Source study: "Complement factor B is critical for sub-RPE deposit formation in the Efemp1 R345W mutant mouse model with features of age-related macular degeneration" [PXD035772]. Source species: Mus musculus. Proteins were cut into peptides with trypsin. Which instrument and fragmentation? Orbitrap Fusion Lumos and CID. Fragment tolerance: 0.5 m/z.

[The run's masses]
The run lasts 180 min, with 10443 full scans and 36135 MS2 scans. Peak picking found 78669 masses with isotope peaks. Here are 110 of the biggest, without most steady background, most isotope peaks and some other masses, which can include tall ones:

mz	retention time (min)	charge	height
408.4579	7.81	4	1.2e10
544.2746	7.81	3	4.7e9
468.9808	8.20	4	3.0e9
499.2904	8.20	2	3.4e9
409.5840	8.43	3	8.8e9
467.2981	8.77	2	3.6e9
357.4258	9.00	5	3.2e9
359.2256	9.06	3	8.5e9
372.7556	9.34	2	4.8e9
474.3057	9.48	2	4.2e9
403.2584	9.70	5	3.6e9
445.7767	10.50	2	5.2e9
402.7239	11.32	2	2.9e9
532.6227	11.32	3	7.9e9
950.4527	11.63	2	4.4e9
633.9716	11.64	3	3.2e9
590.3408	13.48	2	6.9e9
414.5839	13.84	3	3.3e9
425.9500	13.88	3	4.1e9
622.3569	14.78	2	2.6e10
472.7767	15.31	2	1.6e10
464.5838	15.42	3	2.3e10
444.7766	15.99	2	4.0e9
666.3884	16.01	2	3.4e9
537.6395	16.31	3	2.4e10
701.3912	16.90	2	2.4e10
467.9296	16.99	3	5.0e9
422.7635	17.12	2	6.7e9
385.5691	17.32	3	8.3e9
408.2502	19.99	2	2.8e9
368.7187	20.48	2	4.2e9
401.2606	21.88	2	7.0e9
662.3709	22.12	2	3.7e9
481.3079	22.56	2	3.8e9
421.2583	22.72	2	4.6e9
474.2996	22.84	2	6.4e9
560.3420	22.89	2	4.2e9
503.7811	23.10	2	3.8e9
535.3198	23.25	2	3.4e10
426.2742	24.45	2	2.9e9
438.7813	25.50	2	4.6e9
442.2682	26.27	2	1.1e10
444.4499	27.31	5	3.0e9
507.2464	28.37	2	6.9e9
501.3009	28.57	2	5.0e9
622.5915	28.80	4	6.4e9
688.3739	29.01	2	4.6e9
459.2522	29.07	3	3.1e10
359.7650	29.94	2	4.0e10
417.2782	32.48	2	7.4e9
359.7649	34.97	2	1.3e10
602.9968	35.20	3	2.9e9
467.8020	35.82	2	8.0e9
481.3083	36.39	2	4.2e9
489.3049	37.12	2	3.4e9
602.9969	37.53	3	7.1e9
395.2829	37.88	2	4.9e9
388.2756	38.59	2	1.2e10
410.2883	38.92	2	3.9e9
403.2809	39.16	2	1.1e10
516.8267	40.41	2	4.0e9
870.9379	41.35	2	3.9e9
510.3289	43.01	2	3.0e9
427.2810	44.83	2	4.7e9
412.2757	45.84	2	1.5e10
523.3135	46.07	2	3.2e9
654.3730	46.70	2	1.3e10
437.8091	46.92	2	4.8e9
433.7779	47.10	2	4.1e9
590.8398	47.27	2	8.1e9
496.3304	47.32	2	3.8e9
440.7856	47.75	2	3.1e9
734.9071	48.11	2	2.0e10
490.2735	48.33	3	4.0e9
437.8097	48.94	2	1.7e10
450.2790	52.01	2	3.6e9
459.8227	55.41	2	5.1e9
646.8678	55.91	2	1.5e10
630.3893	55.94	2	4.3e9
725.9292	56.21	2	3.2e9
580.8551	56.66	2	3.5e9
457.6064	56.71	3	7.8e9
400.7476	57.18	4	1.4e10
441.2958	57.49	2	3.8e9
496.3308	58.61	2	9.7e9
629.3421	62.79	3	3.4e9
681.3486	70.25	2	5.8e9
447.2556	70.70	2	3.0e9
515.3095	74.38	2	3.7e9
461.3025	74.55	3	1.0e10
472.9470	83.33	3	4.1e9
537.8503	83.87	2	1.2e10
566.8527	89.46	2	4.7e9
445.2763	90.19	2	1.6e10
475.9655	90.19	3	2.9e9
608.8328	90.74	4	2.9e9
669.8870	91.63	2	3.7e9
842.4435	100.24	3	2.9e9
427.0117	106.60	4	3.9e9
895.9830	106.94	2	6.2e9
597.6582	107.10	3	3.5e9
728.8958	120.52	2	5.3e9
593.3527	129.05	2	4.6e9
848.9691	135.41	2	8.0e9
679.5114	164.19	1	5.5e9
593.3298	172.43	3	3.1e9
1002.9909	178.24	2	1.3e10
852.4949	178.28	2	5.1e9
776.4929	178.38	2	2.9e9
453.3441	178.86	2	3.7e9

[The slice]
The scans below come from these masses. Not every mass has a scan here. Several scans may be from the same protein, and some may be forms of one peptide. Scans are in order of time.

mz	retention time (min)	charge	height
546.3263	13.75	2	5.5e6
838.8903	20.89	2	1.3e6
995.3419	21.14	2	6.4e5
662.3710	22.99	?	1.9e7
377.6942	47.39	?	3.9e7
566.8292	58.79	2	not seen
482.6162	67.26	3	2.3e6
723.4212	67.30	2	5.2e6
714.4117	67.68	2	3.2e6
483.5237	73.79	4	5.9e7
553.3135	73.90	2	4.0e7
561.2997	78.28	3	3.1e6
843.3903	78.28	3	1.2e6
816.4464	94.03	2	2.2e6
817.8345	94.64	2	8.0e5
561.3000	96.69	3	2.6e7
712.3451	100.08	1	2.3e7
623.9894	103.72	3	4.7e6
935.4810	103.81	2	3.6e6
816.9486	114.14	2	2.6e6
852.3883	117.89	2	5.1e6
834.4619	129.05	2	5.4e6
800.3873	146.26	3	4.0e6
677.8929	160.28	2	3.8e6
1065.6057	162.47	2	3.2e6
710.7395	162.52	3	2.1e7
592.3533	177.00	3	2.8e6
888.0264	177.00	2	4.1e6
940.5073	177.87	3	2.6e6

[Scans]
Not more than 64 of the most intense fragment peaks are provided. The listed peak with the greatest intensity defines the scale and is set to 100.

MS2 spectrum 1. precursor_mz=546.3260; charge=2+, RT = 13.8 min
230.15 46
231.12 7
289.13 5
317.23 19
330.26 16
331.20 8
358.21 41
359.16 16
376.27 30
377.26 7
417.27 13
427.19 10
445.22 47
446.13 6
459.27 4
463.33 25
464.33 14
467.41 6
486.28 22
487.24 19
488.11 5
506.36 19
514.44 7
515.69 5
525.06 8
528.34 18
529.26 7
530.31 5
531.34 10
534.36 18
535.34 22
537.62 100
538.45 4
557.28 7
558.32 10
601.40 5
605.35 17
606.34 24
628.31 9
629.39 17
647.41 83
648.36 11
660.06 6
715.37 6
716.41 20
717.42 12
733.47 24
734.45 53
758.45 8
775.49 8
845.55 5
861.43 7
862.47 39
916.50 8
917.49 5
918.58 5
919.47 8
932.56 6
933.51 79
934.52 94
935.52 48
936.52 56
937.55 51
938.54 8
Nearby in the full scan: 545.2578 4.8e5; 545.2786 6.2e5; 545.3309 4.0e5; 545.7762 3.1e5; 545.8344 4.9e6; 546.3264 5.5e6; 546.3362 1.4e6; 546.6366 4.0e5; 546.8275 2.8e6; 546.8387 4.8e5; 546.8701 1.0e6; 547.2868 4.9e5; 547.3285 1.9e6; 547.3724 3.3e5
Peak assignments: 376.27 y1 +K(+229.16) | 463.33 y2 +S | 647.41 y4 +PS | 734.45 y5 +S | 358.21 b2 +(+229.16)-GA | 445.22 b3 +S | 629.39 b5 +PS | 716.41 b6 +S | 427.19 b3-H2O | 330.26 a2 | 417.27 a3 | 601.40 a5 | 537.62 p-H2O^2 | 377.26 y1 M+1 | 446.13 b3 M+1 | 648.36 y4 M+1
Putative peptide: (+229.16)-GASPSSK(+229.16)
Est. probability: 0.75

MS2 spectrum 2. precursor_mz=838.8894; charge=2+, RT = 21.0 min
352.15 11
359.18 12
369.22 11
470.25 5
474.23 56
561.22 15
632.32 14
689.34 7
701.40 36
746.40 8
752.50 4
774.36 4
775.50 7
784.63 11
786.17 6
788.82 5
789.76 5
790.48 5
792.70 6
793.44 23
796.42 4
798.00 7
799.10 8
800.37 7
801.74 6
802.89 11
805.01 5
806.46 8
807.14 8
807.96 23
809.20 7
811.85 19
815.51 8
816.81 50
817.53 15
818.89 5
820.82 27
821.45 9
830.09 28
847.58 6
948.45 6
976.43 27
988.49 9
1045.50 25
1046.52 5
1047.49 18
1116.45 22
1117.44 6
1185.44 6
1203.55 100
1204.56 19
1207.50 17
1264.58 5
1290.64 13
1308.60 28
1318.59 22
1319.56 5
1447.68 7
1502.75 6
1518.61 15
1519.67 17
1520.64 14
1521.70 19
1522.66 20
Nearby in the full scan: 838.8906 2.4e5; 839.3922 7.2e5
Peak assignments: 369.22 y3 +PPR | 470.25 y4 +T | 701.40 y6 +AC(+57.02) | 988.49 y9 +GTE | 1045.50 y10 +G | 1116.45 y11 +A | 1203.55 y12 +S | 1318.59 y13 +D | 359.18 b1 +(+229.16)-E | 474.23 b2 +D | 561.22 b3 +S | 632.32 b4 +A | 689.34 b5 +G | 746.40 b6 +G | 847.58 b7 +T | 976.43 b8 +E | 1047.49 b9 +A | 1207.50 b10 +C(+57.02) | 1308.60 b11 +T | 1502.75 b13 +PP | 352.15 y3-NH3 | 1185.44 y12-H2O | 1290.64 b11-H2O | 948.45 a8 | 830.09 p-H2O^2 | 1046.52 y10 M+1 | 1117.44 y11 M+1 | 1204.56 y12 M+1 | 1319.56 y13 M+1
Putative peptide: (+229.16)-EDSAGGTEAC(+57.02)TPPR
Est. probability: 0.99

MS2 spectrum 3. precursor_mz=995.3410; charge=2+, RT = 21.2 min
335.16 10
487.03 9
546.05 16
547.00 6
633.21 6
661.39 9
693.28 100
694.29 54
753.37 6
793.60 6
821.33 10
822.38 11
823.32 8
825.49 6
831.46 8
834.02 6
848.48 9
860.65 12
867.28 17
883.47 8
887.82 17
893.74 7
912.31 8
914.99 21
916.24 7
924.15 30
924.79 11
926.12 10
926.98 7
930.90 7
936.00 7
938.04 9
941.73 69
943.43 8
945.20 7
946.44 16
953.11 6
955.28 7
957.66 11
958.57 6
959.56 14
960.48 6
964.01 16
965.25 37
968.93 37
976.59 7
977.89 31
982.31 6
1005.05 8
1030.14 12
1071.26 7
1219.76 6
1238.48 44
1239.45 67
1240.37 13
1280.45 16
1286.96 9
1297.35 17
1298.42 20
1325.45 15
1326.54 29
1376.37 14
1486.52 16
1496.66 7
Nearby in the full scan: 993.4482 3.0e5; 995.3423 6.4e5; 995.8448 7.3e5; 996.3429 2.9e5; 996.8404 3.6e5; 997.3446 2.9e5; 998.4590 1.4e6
Peak assignments: 335.16 y2 +C(+57.02)R | 693.28 y5 +PTC(+57.02) | 821.33 y6 +Q | 1238.48 y9 +PC(+57.02)C(+57.02) | 1325.45 y10 +S | 867.28 y13^2 +SC(+57.02)C(+57.02) | 924.15 y14^2 +N | 1297.35 b10 | 914.99 y14-H2O^2 | 487.03 b4-H2O | 1280.45 b10-NH3 | 1376.37 b11-H2O | 694.29 y5 M+1
Putative peptide: (+42.01)-TNSC(+57.02)C(+57.02)SPC(+57.02)C(+57.02)QPTC(+57.02)C(+57.02)R
Est. probability: 0.99

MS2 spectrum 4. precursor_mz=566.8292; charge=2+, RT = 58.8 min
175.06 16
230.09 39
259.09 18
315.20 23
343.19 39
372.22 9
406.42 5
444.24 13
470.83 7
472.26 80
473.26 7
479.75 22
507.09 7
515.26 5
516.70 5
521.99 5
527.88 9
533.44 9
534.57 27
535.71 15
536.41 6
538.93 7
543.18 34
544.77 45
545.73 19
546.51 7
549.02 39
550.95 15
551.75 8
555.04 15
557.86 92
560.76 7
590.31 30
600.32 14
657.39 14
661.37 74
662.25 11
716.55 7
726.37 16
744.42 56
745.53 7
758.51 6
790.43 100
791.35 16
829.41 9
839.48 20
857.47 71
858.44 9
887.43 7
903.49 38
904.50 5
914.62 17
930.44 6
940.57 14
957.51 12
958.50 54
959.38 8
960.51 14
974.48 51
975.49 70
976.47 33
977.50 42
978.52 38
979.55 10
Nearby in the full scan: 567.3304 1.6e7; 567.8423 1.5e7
Peak assignments: 175.06 y1 +R | 590.31 y6 | 661.37 y7 +A | 790.43 y8 +E | 343.19 b1 +(+229.16)-L | 472.26 b2 +E | 543.18 b3 +A | 600.32 b4 +G | 657.39 b5 +G | 744.42 b6 +S | 857.47 b7 +L | 958.50 b8 +T | 259.09 y2-NH3 | 372.22 y3-NH3 | 726.37 b6-H2O | 839.48 b7-H2O | 940.57 b8-H2O | 315.20 a1 | 444.24 a2 | 930.44 a8 | 557.86 p-H2O^2 | 473.26 b2 M+1 | 662.25 y7 M+1 | 745.53 b6 M+1 | 791.35 y8 M+1 | 858.44 b7 M+1 | 959.38 b8 M+1
Putative peptide: (+229.16)-LEAGGSLTR
Est. probability: 0.99

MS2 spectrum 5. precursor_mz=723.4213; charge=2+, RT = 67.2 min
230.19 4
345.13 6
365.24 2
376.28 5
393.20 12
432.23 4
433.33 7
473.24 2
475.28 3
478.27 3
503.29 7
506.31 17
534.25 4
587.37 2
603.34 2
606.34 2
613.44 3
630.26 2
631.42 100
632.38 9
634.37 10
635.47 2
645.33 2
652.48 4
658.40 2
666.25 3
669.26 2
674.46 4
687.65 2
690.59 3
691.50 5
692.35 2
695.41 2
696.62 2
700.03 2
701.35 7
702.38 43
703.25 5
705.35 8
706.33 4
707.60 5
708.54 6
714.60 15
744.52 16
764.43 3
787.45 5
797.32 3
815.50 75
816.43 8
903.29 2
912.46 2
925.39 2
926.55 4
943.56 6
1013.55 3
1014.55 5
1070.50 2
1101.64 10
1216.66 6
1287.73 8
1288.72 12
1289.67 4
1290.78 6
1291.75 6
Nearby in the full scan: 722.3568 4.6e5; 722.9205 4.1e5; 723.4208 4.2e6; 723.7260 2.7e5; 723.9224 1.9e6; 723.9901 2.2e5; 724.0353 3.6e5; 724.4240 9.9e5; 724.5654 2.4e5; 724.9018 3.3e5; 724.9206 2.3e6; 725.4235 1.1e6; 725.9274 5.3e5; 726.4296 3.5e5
Peak assignments: 376.28 y1 +K(+229.16) | 433.33 y2 +G | 534.25 y3 +T | 631.42 y4 +P | 744.52 y5 +L | 815.50 y6 +A | 943.56 y7 +Q | 1014.55 y8 +A | 1101.64 y9 +S | 345.13 b1 +(+229.16)-D | 432.23 b2 +S | 503.29 b3 +A | 702.38 b5 +QA | 912.46 b7 +LP | 1013.55 b8 +T | 1070.50 b9 +G | 926.55 y7-NH3 | 475.28 a3 | 603.34 a4 | 674.46 a5 | 787.45 a6 | 714.60 p-H2O^2 | 632.38 y4 M+1 | 703.25 b5 M+1 | 816.43 y6 M+1
Putative peptide: (+229.16)-DSAQALPTGK(+229.16)
Est. probability: 0.99

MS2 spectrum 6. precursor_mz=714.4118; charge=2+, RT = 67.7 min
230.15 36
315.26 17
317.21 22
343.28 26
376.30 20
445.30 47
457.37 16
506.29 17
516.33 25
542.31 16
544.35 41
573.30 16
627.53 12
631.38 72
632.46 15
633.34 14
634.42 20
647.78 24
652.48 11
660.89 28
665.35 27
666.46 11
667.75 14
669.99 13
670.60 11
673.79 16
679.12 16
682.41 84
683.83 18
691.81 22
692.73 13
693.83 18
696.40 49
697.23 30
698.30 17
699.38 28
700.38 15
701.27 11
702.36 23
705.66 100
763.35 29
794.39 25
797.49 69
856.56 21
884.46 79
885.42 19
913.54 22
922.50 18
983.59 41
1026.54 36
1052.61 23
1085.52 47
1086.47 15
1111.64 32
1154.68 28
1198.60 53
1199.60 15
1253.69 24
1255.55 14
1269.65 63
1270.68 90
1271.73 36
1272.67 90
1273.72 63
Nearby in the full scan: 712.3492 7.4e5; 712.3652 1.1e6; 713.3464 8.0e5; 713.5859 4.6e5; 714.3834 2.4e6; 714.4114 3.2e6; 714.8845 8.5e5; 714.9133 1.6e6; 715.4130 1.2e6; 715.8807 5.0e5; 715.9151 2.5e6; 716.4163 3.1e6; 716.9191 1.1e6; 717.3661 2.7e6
Peak assignments: 797.49 y7 | 884.46 y8 +S | 983.59 y9 +V | 1111.64 y10 +Q | 317.21 b1 +(+229.16)-S | 445.30 b2 +Q | 544.35 b3 +V | 631.38 b4 +S | 856.56 b6 +PQ | 913.54 b7 +G | 1026.54 b8 +L | 1154.68 b9 +Q | 1253.69 b10 +V | 516.33 a3 | 705.66 p-H2O^2 | 632.46 b4 M+1 | 885.42 y8 M+1
Putative peptide: (+229.16)-SQVSPQGLQVR
Est. probability: 0.99

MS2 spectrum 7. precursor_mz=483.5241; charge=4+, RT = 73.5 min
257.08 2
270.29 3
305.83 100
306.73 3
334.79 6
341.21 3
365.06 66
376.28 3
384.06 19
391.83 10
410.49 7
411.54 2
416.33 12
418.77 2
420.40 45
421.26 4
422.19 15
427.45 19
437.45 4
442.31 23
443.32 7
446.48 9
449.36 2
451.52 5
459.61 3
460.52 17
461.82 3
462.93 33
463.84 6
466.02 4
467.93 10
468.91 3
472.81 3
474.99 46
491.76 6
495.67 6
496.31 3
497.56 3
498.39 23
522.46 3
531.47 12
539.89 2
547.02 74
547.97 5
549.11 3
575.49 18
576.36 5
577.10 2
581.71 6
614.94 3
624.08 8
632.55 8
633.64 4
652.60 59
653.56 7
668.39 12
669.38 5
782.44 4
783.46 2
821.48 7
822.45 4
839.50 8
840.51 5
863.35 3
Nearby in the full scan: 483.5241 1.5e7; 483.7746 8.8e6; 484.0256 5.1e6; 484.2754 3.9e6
Peak assignments: 376.28 y1 +K(+229.16) | 305.83 y3^2 +PH | 427.45 y5^2 +QD | 462.93 y6^2 +A | 498.39 y7^2 +A | 547.02 y8^2 +P | 365.06 y8^3 | 575.49 y9^2 +G | 384.06 y9^3 | 422.19 y10^3 +N | 442.31 b2 +(+229.16)-VI | 668.39 b4 +PE | 782.44 b5 +N | 391.83 b5^2 | 839.50 b6 +G | 420.40 b6^2 | 821.48 b6-H2O | 652.60 b11-H2O^2 | 443.32 b2 M+1 | 669.38 b4 M+1 | 783.46 b5 M+1 | 840.51 b6 M+1
Putative peptide: (+229.16)-VIPENGPAAQDPHK(+229.16)
Est. probability: 0.99

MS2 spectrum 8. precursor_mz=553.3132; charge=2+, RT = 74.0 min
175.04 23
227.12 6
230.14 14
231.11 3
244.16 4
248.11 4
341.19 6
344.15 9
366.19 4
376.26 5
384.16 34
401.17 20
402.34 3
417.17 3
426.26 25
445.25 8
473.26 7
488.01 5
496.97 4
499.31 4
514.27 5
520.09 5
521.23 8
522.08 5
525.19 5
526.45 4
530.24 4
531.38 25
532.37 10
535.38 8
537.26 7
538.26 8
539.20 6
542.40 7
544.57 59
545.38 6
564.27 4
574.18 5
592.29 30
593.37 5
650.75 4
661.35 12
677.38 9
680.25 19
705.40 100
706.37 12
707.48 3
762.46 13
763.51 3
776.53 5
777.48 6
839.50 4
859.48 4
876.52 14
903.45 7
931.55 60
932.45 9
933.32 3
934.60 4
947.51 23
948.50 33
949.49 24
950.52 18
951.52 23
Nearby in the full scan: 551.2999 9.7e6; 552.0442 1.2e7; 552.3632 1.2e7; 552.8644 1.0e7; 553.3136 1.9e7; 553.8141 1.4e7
Peak assignments: 175.04 y1 +R | 401.17 y3 +PE | 514.27 y4 +I | 661.35 y5 +F | 762.46 y6 +T | 344.15 b1 +(+229.16)-N | 445.25 b2 +T | 592.29 b3 +F | 705.40 b4 +I | 931.55 b6 +PE | 384.16 y3-NH3 | 417.17 a2 | 564.27 a3 | 677.38 a4 | 903.45 a6 | 544.57 p-H2O^2 | 402.34 y3 M+1 | 593.37 b3 M+1 | 706.37 b4 M+1 | 763.51 y6 M+1 | 932.45 b6 M+1
Putative peptide: (+229.16)-NTFIPER
Est. probability: 0.95

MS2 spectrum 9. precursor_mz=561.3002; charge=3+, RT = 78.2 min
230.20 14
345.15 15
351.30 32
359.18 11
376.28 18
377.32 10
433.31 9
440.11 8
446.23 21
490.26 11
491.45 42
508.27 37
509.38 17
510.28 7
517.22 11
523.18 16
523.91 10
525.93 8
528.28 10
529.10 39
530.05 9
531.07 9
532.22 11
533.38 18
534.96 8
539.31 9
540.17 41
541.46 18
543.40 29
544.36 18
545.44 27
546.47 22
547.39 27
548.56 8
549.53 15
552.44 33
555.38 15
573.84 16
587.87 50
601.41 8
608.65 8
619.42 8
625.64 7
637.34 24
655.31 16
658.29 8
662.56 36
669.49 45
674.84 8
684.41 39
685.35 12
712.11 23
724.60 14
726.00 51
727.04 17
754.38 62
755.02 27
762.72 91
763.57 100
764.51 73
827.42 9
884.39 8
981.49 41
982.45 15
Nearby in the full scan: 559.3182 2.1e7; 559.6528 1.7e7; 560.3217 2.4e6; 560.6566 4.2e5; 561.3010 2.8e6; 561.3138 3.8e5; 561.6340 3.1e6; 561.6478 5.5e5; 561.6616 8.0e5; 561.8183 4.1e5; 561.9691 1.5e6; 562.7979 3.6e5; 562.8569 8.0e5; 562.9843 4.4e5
Peak assignments: 345.15 y3 +LGR | 508.27 y4 +Y | 637.34 y5 +E | 827.42 y6 +W(+3.99) | 884.39 y7 +G | 981.49 y8 +P | 491.45 y8^2 | 662.56 y11^2 +SVR | 359.18 b1 +(+229.16)-E | 446.23 b2 +S | 545.44 b3 +V | 351.30 b4^2 +R | 587.87 b8^2 | 669.49 b9^2 +Y | 726.00 b10^2 +L | 754.38 b11^2 +G | 490.26 y4-H2O | 684.41 b4-NH3 | 555.38 p-H2O^3 | 685.35 b4-NH3 M+1 | 982.45 y8 M+1
Putative peptide: (+229.16)-ESVRPGW(+3.99)EYLGR
Est. probability: 0.90

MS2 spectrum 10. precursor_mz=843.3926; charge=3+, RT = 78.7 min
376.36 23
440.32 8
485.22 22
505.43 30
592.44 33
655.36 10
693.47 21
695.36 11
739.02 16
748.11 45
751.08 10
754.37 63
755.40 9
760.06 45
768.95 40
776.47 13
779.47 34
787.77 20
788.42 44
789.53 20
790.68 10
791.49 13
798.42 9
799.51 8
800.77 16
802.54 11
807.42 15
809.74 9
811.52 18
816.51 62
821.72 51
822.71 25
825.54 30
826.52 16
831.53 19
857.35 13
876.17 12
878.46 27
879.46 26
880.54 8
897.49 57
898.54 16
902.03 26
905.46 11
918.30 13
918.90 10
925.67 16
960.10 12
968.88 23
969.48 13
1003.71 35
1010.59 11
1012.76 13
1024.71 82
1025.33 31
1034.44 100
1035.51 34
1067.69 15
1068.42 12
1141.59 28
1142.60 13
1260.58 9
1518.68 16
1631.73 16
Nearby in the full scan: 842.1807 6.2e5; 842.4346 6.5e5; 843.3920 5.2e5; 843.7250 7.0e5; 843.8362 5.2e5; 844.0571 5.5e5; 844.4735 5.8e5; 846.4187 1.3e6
Peak assignments: 376.36 y1 +K(+229.16) | 505.43 y2 +E | 592.44 y3 +S | 693.47 y4 +T | 897.49 y6 +GM(+15.99) | 1010.59 y7 +I | 748.11 y11^2 | 905.46 b6 | 1034.44 b7 +E | 1260.58 b9 +PE | 695.36 b10^2 +E | 1518.68 b11 +E | 760.06 b11^2 | 1631.73 b12 +I | 816.51 b12^2 | 1012.76 b16^2 | 739.02 y11-H2O^2 | 751.08 b11-H2O^2 | 807.42 b12-H2O^2 | 960.10 b15-H2O^2 | 1003.71 b16-H2O^2 | 898.54 y6 M+1 | 1035.51 b7 M+1
Putative peptide: (+229.16)-ESESDQEPEEEIGM(+15.99)TSEK(+229.16)
Est. probability: 0.99

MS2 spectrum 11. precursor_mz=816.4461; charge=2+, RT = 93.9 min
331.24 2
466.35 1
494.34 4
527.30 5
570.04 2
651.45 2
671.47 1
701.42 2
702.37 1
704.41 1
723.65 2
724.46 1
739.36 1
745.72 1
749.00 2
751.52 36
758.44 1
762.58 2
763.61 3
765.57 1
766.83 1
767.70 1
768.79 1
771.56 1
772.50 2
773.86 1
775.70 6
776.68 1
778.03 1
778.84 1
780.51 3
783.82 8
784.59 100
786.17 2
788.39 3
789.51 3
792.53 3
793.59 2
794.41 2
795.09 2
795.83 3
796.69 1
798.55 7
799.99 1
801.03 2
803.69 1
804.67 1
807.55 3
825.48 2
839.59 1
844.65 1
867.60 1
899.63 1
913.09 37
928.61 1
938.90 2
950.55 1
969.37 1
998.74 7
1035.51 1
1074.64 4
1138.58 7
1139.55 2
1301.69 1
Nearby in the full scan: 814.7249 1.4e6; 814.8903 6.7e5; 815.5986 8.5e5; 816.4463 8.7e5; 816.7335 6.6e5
Peak assignments: 1138.58 y7 | 494.34 b2 +(+229.16)-TY | 807.55 p-H2O^2 | 1139.55 y7 M+1
Putative peptide: (+229.16)-TYPLYM(+15.99)NQK(+229.16)
Est. probability: 0.90

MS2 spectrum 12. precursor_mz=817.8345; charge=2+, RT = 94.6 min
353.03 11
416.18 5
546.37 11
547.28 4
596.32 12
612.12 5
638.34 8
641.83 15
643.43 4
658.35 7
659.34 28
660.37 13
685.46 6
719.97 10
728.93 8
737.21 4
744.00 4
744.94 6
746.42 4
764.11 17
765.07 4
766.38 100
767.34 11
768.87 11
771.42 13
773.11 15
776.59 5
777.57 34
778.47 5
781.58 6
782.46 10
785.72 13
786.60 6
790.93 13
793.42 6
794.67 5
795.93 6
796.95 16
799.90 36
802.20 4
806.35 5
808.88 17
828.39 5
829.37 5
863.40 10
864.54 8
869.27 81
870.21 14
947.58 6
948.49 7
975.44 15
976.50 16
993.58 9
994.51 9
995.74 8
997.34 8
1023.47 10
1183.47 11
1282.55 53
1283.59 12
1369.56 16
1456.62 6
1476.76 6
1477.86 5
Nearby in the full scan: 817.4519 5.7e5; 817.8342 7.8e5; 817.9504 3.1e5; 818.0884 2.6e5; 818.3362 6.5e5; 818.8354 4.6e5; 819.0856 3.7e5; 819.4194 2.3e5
Peak assignments: 353.03 y3 +SSC(+57.02) | 612.12 y5 +C(+57.02)V | 869.27 y7 +PC(+57.02) | 997.34 y8 +Q | 638.34 b3 +(+229.16)-TC(+57.02)F | 766.38 b4 +Q | 863.40 b5 +P | 1023.47 b6 +C(+57.02) | 1183.47 b7 +C(+57.02) | 1282.55 b8 +V | 1369.56 b9 +S | 1456.62 b10 +S | 808.88 p-H2O^2 | 767.34 b4 M+1 | 870.21 y7 M+1 | 1283.59 b8 M+1
Putative peptide: (+229.16)-TC(+57.02)FQPC(+57.02)C(+57.02)VSSC(+57.02)
Est. probability: 0.99

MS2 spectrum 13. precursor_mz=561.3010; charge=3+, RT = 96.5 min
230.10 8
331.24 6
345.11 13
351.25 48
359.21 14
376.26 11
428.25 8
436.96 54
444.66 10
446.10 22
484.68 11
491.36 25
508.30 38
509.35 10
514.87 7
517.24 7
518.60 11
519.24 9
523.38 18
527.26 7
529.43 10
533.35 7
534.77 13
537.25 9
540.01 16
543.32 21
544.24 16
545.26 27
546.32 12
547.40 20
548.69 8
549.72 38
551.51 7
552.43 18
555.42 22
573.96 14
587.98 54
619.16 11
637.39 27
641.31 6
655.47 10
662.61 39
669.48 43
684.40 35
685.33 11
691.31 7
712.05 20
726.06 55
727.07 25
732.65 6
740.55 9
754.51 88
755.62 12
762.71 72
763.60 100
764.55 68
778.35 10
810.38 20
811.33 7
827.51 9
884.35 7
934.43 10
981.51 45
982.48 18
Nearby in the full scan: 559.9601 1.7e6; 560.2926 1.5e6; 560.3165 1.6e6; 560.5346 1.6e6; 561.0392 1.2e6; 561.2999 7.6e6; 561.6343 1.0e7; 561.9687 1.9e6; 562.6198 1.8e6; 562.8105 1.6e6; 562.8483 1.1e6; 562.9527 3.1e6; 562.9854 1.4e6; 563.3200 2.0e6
The same precursor as scan 9, but 18 min later. Recurring here: that scan's b11^2, y3, y4, y5, y6, y7, y8 and y11^2.
Peak assignments: 345.11 y3 +LGR | 508.30 y4 +Y | 637.39 y5 +E | 827.51 y6 +W(+3.99) | 884.35 y7 +G | 981.51 y8 +P | 619.16 y10^2 +VR | 662.61 y11^2 +S | 359.21 b1 +(+229.16)-E | 446.10 b2 +S | 545.26 b3 +V | 351.25 b4^2 +R | 523.38 b7^2 +PGW(+3.99) | 587.98 b8^2 +E | 669.48 b9^2 +Y | 726.06 b10^2 +L | 754.51 b11^2 +G | 527.26 b3-H2O | 684.40 b4-NH3 | 331.24 a1 | 517.24 a3 | 491.36 y8^2 or y4-NH3 | 555.42 p-H2O^3 | 509.35 y4 M+1 | 546.32 b3 M+1 | 685.33 b4-NH3 M+1 | 982.48 y8 M+1
Putative peptide: (+229.16)-ESVRPGW(+3.99)EYLGR
Est. probability: 0.90

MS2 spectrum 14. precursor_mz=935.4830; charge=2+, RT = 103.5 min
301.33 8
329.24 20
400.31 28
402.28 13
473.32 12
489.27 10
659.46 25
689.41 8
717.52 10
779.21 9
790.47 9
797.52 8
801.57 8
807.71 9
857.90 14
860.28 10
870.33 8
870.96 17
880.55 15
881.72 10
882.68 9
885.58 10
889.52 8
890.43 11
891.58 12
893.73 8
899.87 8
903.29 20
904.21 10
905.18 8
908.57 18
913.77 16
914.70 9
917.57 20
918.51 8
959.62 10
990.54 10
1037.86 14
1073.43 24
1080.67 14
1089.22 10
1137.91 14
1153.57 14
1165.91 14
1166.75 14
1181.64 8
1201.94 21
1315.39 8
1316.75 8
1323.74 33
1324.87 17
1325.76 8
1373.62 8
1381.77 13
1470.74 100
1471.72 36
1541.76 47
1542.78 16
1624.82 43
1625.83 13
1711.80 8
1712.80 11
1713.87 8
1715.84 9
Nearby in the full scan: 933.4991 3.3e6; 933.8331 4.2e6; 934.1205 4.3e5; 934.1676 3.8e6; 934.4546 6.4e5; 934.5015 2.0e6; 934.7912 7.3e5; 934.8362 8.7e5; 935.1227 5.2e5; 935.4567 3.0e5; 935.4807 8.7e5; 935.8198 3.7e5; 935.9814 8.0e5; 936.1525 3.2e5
Peak assignments: 489.27 y4 | 790.47 y7 +TAE | 889.52 y8 +V | 990.54 y9 +T | 1153.57 y10 +Y | 1316.75 y11 +Y | 1373.62 y12 +G | 1470.74 y13 +P | 1541.76 y14 +A | 329.24 b1 +(+229.16)-V | 400.31 b2 +A | 717.52 b5 +PGY | 880.55 b6 +Y | 1080.67 b8 +TV | 1181.64 b9 +T | 1381.77 b11 +AE | 1624.82 b13 +QD | 301.33 a1 | 881.72 b6 M+1 | 1471.72 y13 M+1 | 1542.78 y14 M+1 | 1625.83 b13 M+1
Putative peptide: (+229.16)-VAPGYYTVTAEQDAR
Est. probability: 0.99

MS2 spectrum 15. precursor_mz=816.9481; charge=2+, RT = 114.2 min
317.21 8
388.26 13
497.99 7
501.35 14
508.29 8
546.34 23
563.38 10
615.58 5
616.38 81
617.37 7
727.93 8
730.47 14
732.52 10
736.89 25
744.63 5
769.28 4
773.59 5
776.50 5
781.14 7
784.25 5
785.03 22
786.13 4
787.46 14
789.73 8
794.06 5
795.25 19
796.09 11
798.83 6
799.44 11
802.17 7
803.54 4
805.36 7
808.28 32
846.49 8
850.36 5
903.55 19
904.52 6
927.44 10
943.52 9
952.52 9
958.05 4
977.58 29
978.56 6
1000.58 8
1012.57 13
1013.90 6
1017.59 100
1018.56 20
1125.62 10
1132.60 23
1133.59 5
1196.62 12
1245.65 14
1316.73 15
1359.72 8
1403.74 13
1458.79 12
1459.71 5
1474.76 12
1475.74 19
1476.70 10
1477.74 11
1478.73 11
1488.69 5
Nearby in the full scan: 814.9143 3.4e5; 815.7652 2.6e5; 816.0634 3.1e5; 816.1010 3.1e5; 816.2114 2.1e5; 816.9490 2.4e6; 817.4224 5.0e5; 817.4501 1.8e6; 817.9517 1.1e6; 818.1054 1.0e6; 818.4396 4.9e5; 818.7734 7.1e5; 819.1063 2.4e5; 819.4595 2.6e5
Peak assignments: 508.29 y4 | 846.49 y7 +PQI | 903.55 y8 +G | 1017.59 y9 +N | 1132.60 y10 +D | 1245.65 y11 +L | 1316.73 y12 +A | 317.21 b1 +(+229.16)-S | 388.26 b2 +A | 501.35 b3 +L | 616.38 b4 +D | 730.47 b5 +N | 787.46 b6 +G | 1012.57 b8 +PQ | 1125.62 b9 +I | 1196.62 b10 +A | 1359.72 b11 +Y | 1458.79 b12 +V | 732.52 y6-NH3 | 1000.58 y9-NH3 | 769.28 b6-H2O | 808.28 p-H2O^2 | 617.37 b4 M+1 | 904.52 y8 M+1 | 1018.56 y9 M+1 | 1133.59 y10 M+1 | 1459.71 b12 M+1
Putative peptide: (+229.16)-SALDNGPQIAYVR
Est. probability: 0.99

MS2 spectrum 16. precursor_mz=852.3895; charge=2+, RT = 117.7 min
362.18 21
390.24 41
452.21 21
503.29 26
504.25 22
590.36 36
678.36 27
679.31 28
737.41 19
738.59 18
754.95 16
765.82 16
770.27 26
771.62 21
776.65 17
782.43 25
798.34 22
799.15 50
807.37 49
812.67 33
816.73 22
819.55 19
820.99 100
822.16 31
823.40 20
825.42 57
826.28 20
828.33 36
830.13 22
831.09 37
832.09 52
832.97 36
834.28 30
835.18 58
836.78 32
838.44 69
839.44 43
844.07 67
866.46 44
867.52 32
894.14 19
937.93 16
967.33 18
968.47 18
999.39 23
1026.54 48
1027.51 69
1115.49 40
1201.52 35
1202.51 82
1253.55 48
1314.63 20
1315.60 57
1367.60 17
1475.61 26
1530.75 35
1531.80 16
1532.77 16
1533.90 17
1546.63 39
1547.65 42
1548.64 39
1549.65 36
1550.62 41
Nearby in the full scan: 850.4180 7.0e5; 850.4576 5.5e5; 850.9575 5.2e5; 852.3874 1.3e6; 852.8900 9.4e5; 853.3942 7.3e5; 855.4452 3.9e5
Peak assignments: 452.21 y3 +NYR | 678.36 y5 +PE | 838.44 y6 +C(+57.02) | 967.33 y7 +E | 1201.52 y9 +SF | 1314.63 y10 +L | 390.24 b1 +(+229.16)-C(+57.02) | 503.29 b2 +L | 590.36 b3 +S | 737.41 b4 +F | 866.46 b5 +E | 1026.54 b6 +C(+57.02) | 362.18 a1 | 839.44 y6 M+1
Putative peptide: (+229.16)-C(+57.02)LSFEC(+57.02)PENYR
Est. probability: 0.99

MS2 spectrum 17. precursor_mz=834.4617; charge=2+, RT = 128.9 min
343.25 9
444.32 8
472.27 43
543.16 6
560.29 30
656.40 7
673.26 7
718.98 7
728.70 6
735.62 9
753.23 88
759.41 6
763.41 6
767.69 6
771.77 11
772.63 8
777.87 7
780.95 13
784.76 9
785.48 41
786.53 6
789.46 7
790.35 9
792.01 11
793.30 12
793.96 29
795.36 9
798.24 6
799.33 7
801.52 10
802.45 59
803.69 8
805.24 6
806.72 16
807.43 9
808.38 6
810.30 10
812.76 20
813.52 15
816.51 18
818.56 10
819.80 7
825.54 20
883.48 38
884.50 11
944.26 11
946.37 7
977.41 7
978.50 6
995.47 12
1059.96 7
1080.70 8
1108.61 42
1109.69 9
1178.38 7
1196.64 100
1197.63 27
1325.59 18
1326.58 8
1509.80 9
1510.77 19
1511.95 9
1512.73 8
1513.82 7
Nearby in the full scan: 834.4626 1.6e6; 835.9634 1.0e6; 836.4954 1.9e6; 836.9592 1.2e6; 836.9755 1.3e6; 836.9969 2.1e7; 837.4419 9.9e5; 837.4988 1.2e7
Peak assignments: 560.29 y6 | 673.26 y7 +L | 883.48 y9 +PL | 1196.64 y12 +PSE | 1325.59 y13 +E | 343.25 b1 +(+229.16)-L | 472.27 b2 +E | 656.40 b4 +PS | 785.48 b5 +E | 1108.61 b8 +PLL | 543.16 y6-NH3 | 977.41 b7-H2O | 444.32 a2 | 1080.70 a8 | 995.47 b7 or y10-NH3 | 825.54 p-H2O^2 | 884.50 y9 M+1 | 1109.69 b8 M+1 | 1197.63 y12 M+1 | 1326.58 y13 M+1
Putative peptide: (+229.16)-LEPSEPLLPGGSSR
Est. probability: 0.90

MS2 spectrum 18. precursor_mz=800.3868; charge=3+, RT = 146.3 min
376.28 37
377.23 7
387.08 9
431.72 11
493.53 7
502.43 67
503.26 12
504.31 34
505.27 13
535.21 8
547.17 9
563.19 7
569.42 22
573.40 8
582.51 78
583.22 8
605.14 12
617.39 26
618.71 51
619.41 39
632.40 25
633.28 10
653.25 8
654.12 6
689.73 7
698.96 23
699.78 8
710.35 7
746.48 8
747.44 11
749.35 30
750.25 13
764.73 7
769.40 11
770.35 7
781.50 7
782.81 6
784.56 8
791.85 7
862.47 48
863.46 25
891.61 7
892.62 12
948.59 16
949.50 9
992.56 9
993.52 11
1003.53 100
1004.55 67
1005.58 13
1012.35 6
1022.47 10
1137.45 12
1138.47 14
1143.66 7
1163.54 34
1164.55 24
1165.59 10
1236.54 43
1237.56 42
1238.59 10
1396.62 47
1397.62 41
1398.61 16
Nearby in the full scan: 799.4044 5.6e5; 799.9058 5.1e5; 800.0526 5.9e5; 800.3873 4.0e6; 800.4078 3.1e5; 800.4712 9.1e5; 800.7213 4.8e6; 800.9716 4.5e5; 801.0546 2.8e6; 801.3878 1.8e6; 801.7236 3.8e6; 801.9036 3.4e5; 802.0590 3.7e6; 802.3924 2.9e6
Peak assignments: 376.28 y1 +K(+229.16) | 504.31 y2 +Q | 617.39 y3 +L | 746.48 y4 +E | 1003.53 y6 +PC(+57.02) | 502.43 y6^2 | 1163.54 y7 +C(+57.02) | 582.51 y7^2 | 769.40 y10^2 +C(+57.02)DV | 377.23 b1 +(+229.16)-M(+15.99) | 563.19 b3 +DA | 749.35 b5 +SV | 862.47 b6 +I | 431.72 b6^2 | 1022.47 b7 +C(+57.02) | 1137.45 b8 +D | 569.42 b8^2 | 1236.54 b9 +V | 618.71 b9^2 | 1396.62 b10 +C(+57.02) | 698.96 b10^2 | 747.44 b11^2 +P | 948.59 b14^2 +C(+57.02)EL | 535.21 a3 | 505.27 y2 M+1 | 750.25 b5 M+1 | 863.46 b6 M+1 | 1004.55 y6 M+1 | 1164.55 y7 M+1 | 1237.56 b9 M+1 | 1397.62 b10 M+1
Putative peptide: (+229.16)-M(+15.99)DASVIC(+57.02)DVC(+57.02)PC(+57.02)ELQK(+229.16)
Est. probability: 0.99

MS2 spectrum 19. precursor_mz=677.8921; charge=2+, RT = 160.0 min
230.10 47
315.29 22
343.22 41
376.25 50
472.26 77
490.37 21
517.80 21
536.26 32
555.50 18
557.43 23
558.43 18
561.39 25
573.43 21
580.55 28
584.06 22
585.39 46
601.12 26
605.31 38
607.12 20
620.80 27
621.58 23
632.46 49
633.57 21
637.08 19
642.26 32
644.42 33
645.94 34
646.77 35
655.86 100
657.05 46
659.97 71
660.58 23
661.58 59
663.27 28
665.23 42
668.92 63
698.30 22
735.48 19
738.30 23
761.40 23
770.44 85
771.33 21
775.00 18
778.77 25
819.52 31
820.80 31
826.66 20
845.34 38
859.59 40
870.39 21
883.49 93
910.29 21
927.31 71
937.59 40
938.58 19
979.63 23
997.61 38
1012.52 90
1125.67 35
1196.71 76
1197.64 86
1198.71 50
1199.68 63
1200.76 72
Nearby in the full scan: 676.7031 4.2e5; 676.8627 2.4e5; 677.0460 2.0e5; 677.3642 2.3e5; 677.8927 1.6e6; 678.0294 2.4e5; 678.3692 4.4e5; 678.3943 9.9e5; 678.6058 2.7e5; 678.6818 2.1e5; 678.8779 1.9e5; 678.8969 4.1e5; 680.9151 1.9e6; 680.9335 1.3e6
Peak assignments: 376.25 y1 +K(+229.16) | 536.26 y2 +C(+57.02) | 770.44 y4 +SF | 883.49 y5 +L | 1012.52 y6 +E | 343.22 b1 +(+229.16)-L | 472.26 b2 +E | 585.39 b3 +L | 819.52 b5 +SF | 979.63 b6 +C(+57.02) | 315.29 a1 | 557.43 a3 | 668.92 p-H2O^2 | 771.33 y4 M+1
Putative peptide: (+229.16)-LELSFC(+57.02)K(+229.16)
Est. probability: 0.95

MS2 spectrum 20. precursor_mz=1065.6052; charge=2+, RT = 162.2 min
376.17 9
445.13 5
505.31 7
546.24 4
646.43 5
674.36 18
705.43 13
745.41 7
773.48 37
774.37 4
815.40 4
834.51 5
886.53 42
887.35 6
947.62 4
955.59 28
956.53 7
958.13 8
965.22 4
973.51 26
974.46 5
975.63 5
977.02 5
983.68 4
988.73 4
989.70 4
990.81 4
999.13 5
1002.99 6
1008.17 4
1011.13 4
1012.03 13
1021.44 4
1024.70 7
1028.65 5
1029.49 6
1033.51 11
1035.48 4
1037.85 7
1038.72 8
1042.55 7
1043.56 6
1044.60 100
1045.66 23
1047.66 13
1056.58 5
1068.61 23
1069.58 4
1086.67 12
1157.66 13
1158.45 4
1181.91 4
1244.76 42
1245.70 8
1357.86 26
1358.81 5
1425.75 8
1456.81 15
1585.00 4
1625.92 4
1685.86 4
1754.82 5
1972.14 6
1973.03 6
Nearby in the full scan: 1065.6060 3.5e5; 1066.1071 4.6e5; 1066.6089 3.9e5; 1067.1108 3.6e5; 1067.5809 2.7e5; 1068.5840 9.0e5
Peak assignments: 376.17 y1 +K(+229.16) | 505.31 y2 +E | 705.43 y4 +AE | 834.51 y5 +E | 947.62 y6 +L | 1044.60 y7 +P | 1157.66 y8 +I | 1244.76 y9 +S | 1357.86 y10 +I | 1456.81 y11 +V | 1585.00 y12 +Q | 1685.86 y13 +T | 445.13 b2 +(+229.16)-SQ | 546.24 b3 +T | 674.36 b4 +Q | 773.48 b5 +V | 886.53 b6 +I | 973.51 b7 +S | 1086.67 b8 +I | 1425.75 b11 +PLE | 1625.92 b13 +AE | 1754.82 b14 +E | 955.59 b7-H2O | 1068.61 b8-H2O | 646.43 a4 | 745.41 a5 | 1056.58 p-H2O^2 | 774.37 b5 M+1 | 887.35 b6 M+1 | 974.46 b7 M+1 | 1045.66 y7 M+1 | 1245.70 y9 M+1 | 1358.81 y10 M+1
Putative peptide: (+229.16)-SQTQVISIPLEAEEK(+229.16)
Est. probability: 0.99

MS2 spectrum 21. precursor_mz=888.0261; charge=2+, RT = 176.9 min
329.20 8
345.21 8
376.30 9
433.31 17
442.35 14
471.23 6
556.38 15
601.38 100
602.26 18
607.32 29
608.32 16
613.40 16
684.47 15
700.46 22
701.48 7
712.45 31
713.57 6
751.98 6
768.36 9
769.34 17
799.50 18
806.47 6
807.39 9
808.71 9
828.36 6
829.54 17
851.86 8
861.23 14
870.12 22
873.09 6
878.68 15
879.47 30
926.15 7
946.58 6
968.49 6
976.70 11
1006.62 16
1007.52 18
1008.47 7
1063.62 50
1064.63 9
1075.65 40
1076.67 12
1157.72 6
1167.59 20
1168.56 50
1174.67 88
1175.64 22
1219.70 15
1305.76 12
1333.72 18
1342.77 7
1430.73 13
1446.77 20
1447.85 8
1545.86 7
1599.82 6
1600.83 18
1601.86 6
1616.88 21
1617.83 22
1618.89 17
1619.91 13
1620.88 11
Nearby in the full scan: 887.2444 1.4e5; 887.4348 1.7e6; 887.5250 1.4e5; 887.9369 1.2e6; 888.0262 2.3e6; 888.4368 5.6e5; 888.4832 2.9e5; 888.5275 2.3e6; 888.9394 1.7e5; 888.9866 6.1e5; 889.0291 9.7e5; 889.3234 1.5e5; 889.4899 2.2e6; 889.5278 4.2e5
Peak assignments: 376.30 y1 +K(+229.16) | 433.31 y2 +G | 601.38 y4 +PA | 700.46 y5 +V | 829.54 y6 +E | 976.70 y7 +F | 1063.62 y8 +S | 1219.70 y10 +GV | 1333.72 y11 +N | 1446.77 y12 +L | 329.20 b1 +(+229.16)-V | 442.35 b2 +L | 556.38 b3 +N | 613.40 b4 +G | 712.45 b5 +V | 799.50 b6 +S | 946.58 b7 +F | 1075.65 b8 +E | 1174.67 b9 +V | 1342.77 b11 +PA | 1157.72 b9-NH3 | 684.47 a5 | 602.26 y4 M+1 | 701.48 y5 M+1 | 713.57 b5 M+1 | 1064.63 y8 M+1 | 1076.67 b8 M+1 | 1175.64 b9 M+1 | 1447.85 y12 M+1
Putative peptide: (+229.16)-VLNGVSFEVPAGK(+229.16)
Est. probability: 0.99

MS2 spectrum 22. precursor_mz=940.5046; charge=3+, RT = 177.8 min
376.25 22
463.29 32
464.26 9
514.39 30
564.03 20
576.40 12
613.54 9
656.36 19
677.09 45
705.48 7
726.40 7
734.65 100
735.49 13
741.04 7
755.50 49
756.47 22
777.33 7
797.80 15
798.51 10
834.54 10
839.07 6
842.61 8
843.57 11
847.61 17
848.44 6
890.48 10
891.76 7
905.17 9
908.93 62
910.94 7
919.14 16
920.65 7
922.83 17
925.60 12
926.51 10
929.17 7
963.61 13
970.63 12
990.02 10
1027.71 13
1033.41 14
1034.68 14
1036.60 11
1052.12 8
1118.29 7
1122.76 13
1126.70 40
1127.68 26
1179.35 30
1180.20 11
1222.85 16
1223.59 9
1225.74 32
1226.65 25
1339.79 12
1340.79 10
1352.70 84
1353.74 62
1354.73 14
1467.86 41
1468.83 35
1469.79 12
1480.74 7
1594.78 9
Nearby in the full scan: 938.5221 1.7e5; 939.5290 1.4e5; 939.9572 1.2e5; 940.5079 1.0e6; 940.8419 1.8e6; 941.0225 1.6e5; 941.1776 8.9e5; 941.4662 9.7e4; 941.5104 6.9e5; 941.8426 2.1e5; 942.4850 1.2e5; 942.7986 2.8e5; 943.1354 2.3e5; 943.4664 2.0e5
Peak assignments: 376.25 y1 +K(+229.16) | 463.29 y2 +S | 576.40 y3 +I | 705.48 y4 +E | 834.54 y5 +E | 963.61 y6 +E | 1352.70 y9 +PEY | 677.09 y9^2 | 1480.74 y10 +Q | 741.04 y10^2 | 1594.78 y11 +N | 797.80 y11^2 | 925.60 y14^2 +GVV | 1033.41 y16^2 +SQ | 656.36 b4 | 755.50 b5 +V | 842.61 b6 +S | 970.63 b7 +Q | 1027.71 b8 +G | 514.39 b8^2 | 1126.70 b9 +V | 1225.74 b10 +V | 613.54 b10^2 | 1339.79 b11 +N | 1467.86 b12 +Q | 734.65 b12^2 | 929.17 b15^2 +PEY | 1122.76 b18^2 +EEE | 1179.35 b19^2 +I | 1222.85 b20^2 +S | 564.03 y7^2 or b9^2 | 847.61 y12^2 or b14^2 | 464.26 y2 M+1 | 756.47 b5 M+1 | 1127.68 b9 M+1 | 1226.65 b10 M+1 | 1340.79 b11 M+1 | 1353.74 y9 M+1 | 1468.83 b12 M+1
Putative peptide: (+229.16)-AELLVSQGVVNQPEYEEEISK(+229.16)
Est. probability: 0.99

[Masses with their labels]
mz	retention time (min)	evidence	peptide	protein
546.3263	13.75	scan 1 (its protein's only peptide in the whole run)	(+229.16)-GASPSSK(+229.16) (uncertain)	Kctd10, if the peptide is right (rests on one peptide)
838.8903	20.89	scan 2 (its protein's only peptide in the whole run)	(+229.16)-EDSAGGTEAC(+57.02)TPPR	Mast1 (rests on one peptide)
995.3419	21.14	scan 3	(+42.01)-TNSC(+57.02)C(+57.02)SPC(+57.02)C(+57.02)QPTC(+57.02)C(+57.02)R	Krtap9-21 (or a close relative)
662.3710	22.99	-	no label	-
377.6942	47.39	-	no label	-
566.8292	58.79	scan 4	(+229.16)-LEAGGSLTR	Itgb4
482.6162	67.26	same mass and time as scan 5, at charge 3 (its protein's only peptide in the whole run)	(+229.16)-DSAQALPTGK(+229.16)	Epn3 (rests on one peptide)
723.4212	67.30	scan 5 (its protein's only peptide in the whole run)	(+229.16)-DSAQALPTGK(+229.16)	Epn3 (rests on one peptide)
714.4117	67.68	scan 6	(+229.16)-SQVSPQGLQVR	Itgb4
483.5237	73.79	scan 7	(+229.16)-VIPENGPAAQDPHK(+229.16)	Ogdh
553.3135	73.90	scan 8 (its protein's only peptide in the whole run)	(+229.16)-NTFIPER	Ptprc (rests on one peptide)
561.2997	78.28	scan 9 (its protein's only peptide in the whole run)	(+229.16)-ESVRPGW(+3.99)EYLGR	Hhatl (rests on one peptide)
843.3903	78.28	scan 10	(+229.16)-ESESDQEPEEEIGM(+15.99)TSEK(+229.16)	Ank2
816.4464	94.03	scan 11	(+229.16)-TYPLYM(+15.99)NQK(+229.16)	Nmi
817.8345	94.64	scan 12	(+229.16)-TC(+57.02)FQPC(+57.02)C(+57.02)VSSC(+57.02)	Krtap9-21 (or a close relative)
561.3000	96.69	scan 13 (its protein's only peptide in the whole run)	(+229.16)-ESVRPGW(+3.99)EYLGR	Hhatl (rests on one peptide)
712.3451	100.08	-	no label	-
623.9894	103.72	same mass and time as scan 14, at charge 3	(+229.16)-VAPGYYTVTAEQDAR	Itgb4
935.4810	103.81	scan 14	(+229.16)-VAPGYYTVTAEQDAR	Itgb4
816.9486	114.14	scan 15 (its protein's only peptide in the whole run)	(+229.16)-SALDNGPQIAYVR	Itch (rests on one peptide)
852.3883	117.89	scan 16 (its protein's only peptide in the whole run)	(+229.16)-C(+57.02)LSFEC(+57.02)PENYR	Fbln1 (rests on one peptide)
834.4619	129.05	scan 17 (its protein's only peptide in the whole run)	(+229.16)-LEPSEPLLPGGSSR	Arhgef16 (rests on one peptide)
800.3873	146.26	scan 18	(+229.16)-M(+15.99)DASVIC(+57.02)DVC(+57.02)PC(+57.02)ELQK(+229.16)	Itgb4
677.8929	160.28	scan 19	(+229.16)-LELSFC(+57.02)K(+229.16)	Nmi
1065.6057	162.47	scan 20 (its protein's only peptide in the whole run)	(+229.16)-SQTQVISIPLEAEEK(+229.16)	Ahnak2 (rests on one peptide)
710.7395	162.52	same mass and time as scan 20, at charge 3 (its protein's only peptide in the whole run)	(+229.16)-SQTQVISIPLEAEEK(+229.16)	Ahnak2 (rests on one peptide)
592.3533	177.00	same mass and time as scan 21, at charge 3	(+229.16)-VLNGVSFEVPAGK(+229.16)	Abcb7
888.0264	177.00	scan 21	(+229.16)-VLNGVSFEVPAGK(+229.16)	Abcb7
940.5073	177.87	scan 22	(+229.16)-AELLVSQGVVNQPEYEEEISK(+229.16)	Ogdh

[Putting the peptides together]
- Scans 3 and 12: 2 peptides of Keratin associated protein 9-21 (Krtap9-21, A2A4M2). These scans cover residues 2-16 and 59-69 of its 211 residues.
- Scans 4, 6, 14 and 18: 4 peptides of Integrin beta-4 (Itgb4, A2A863). These scans cover residues 100-110, 448-463, 918-932 and 1782-1790 of its 1818 residues.
- Scans 7 and 22: 2 peptides of 2-oxoglutarate dehydrogenase complex component E1 (Ogdh, Q60597). These scans cover residues 541-561 and 884-897 of its 1023 residues.
- Scans 11 and 19: 2 peptides of N-myc-interactor (Nmi, O35309). These scans cover residues 178-184 and 222-230 of its 314 residues.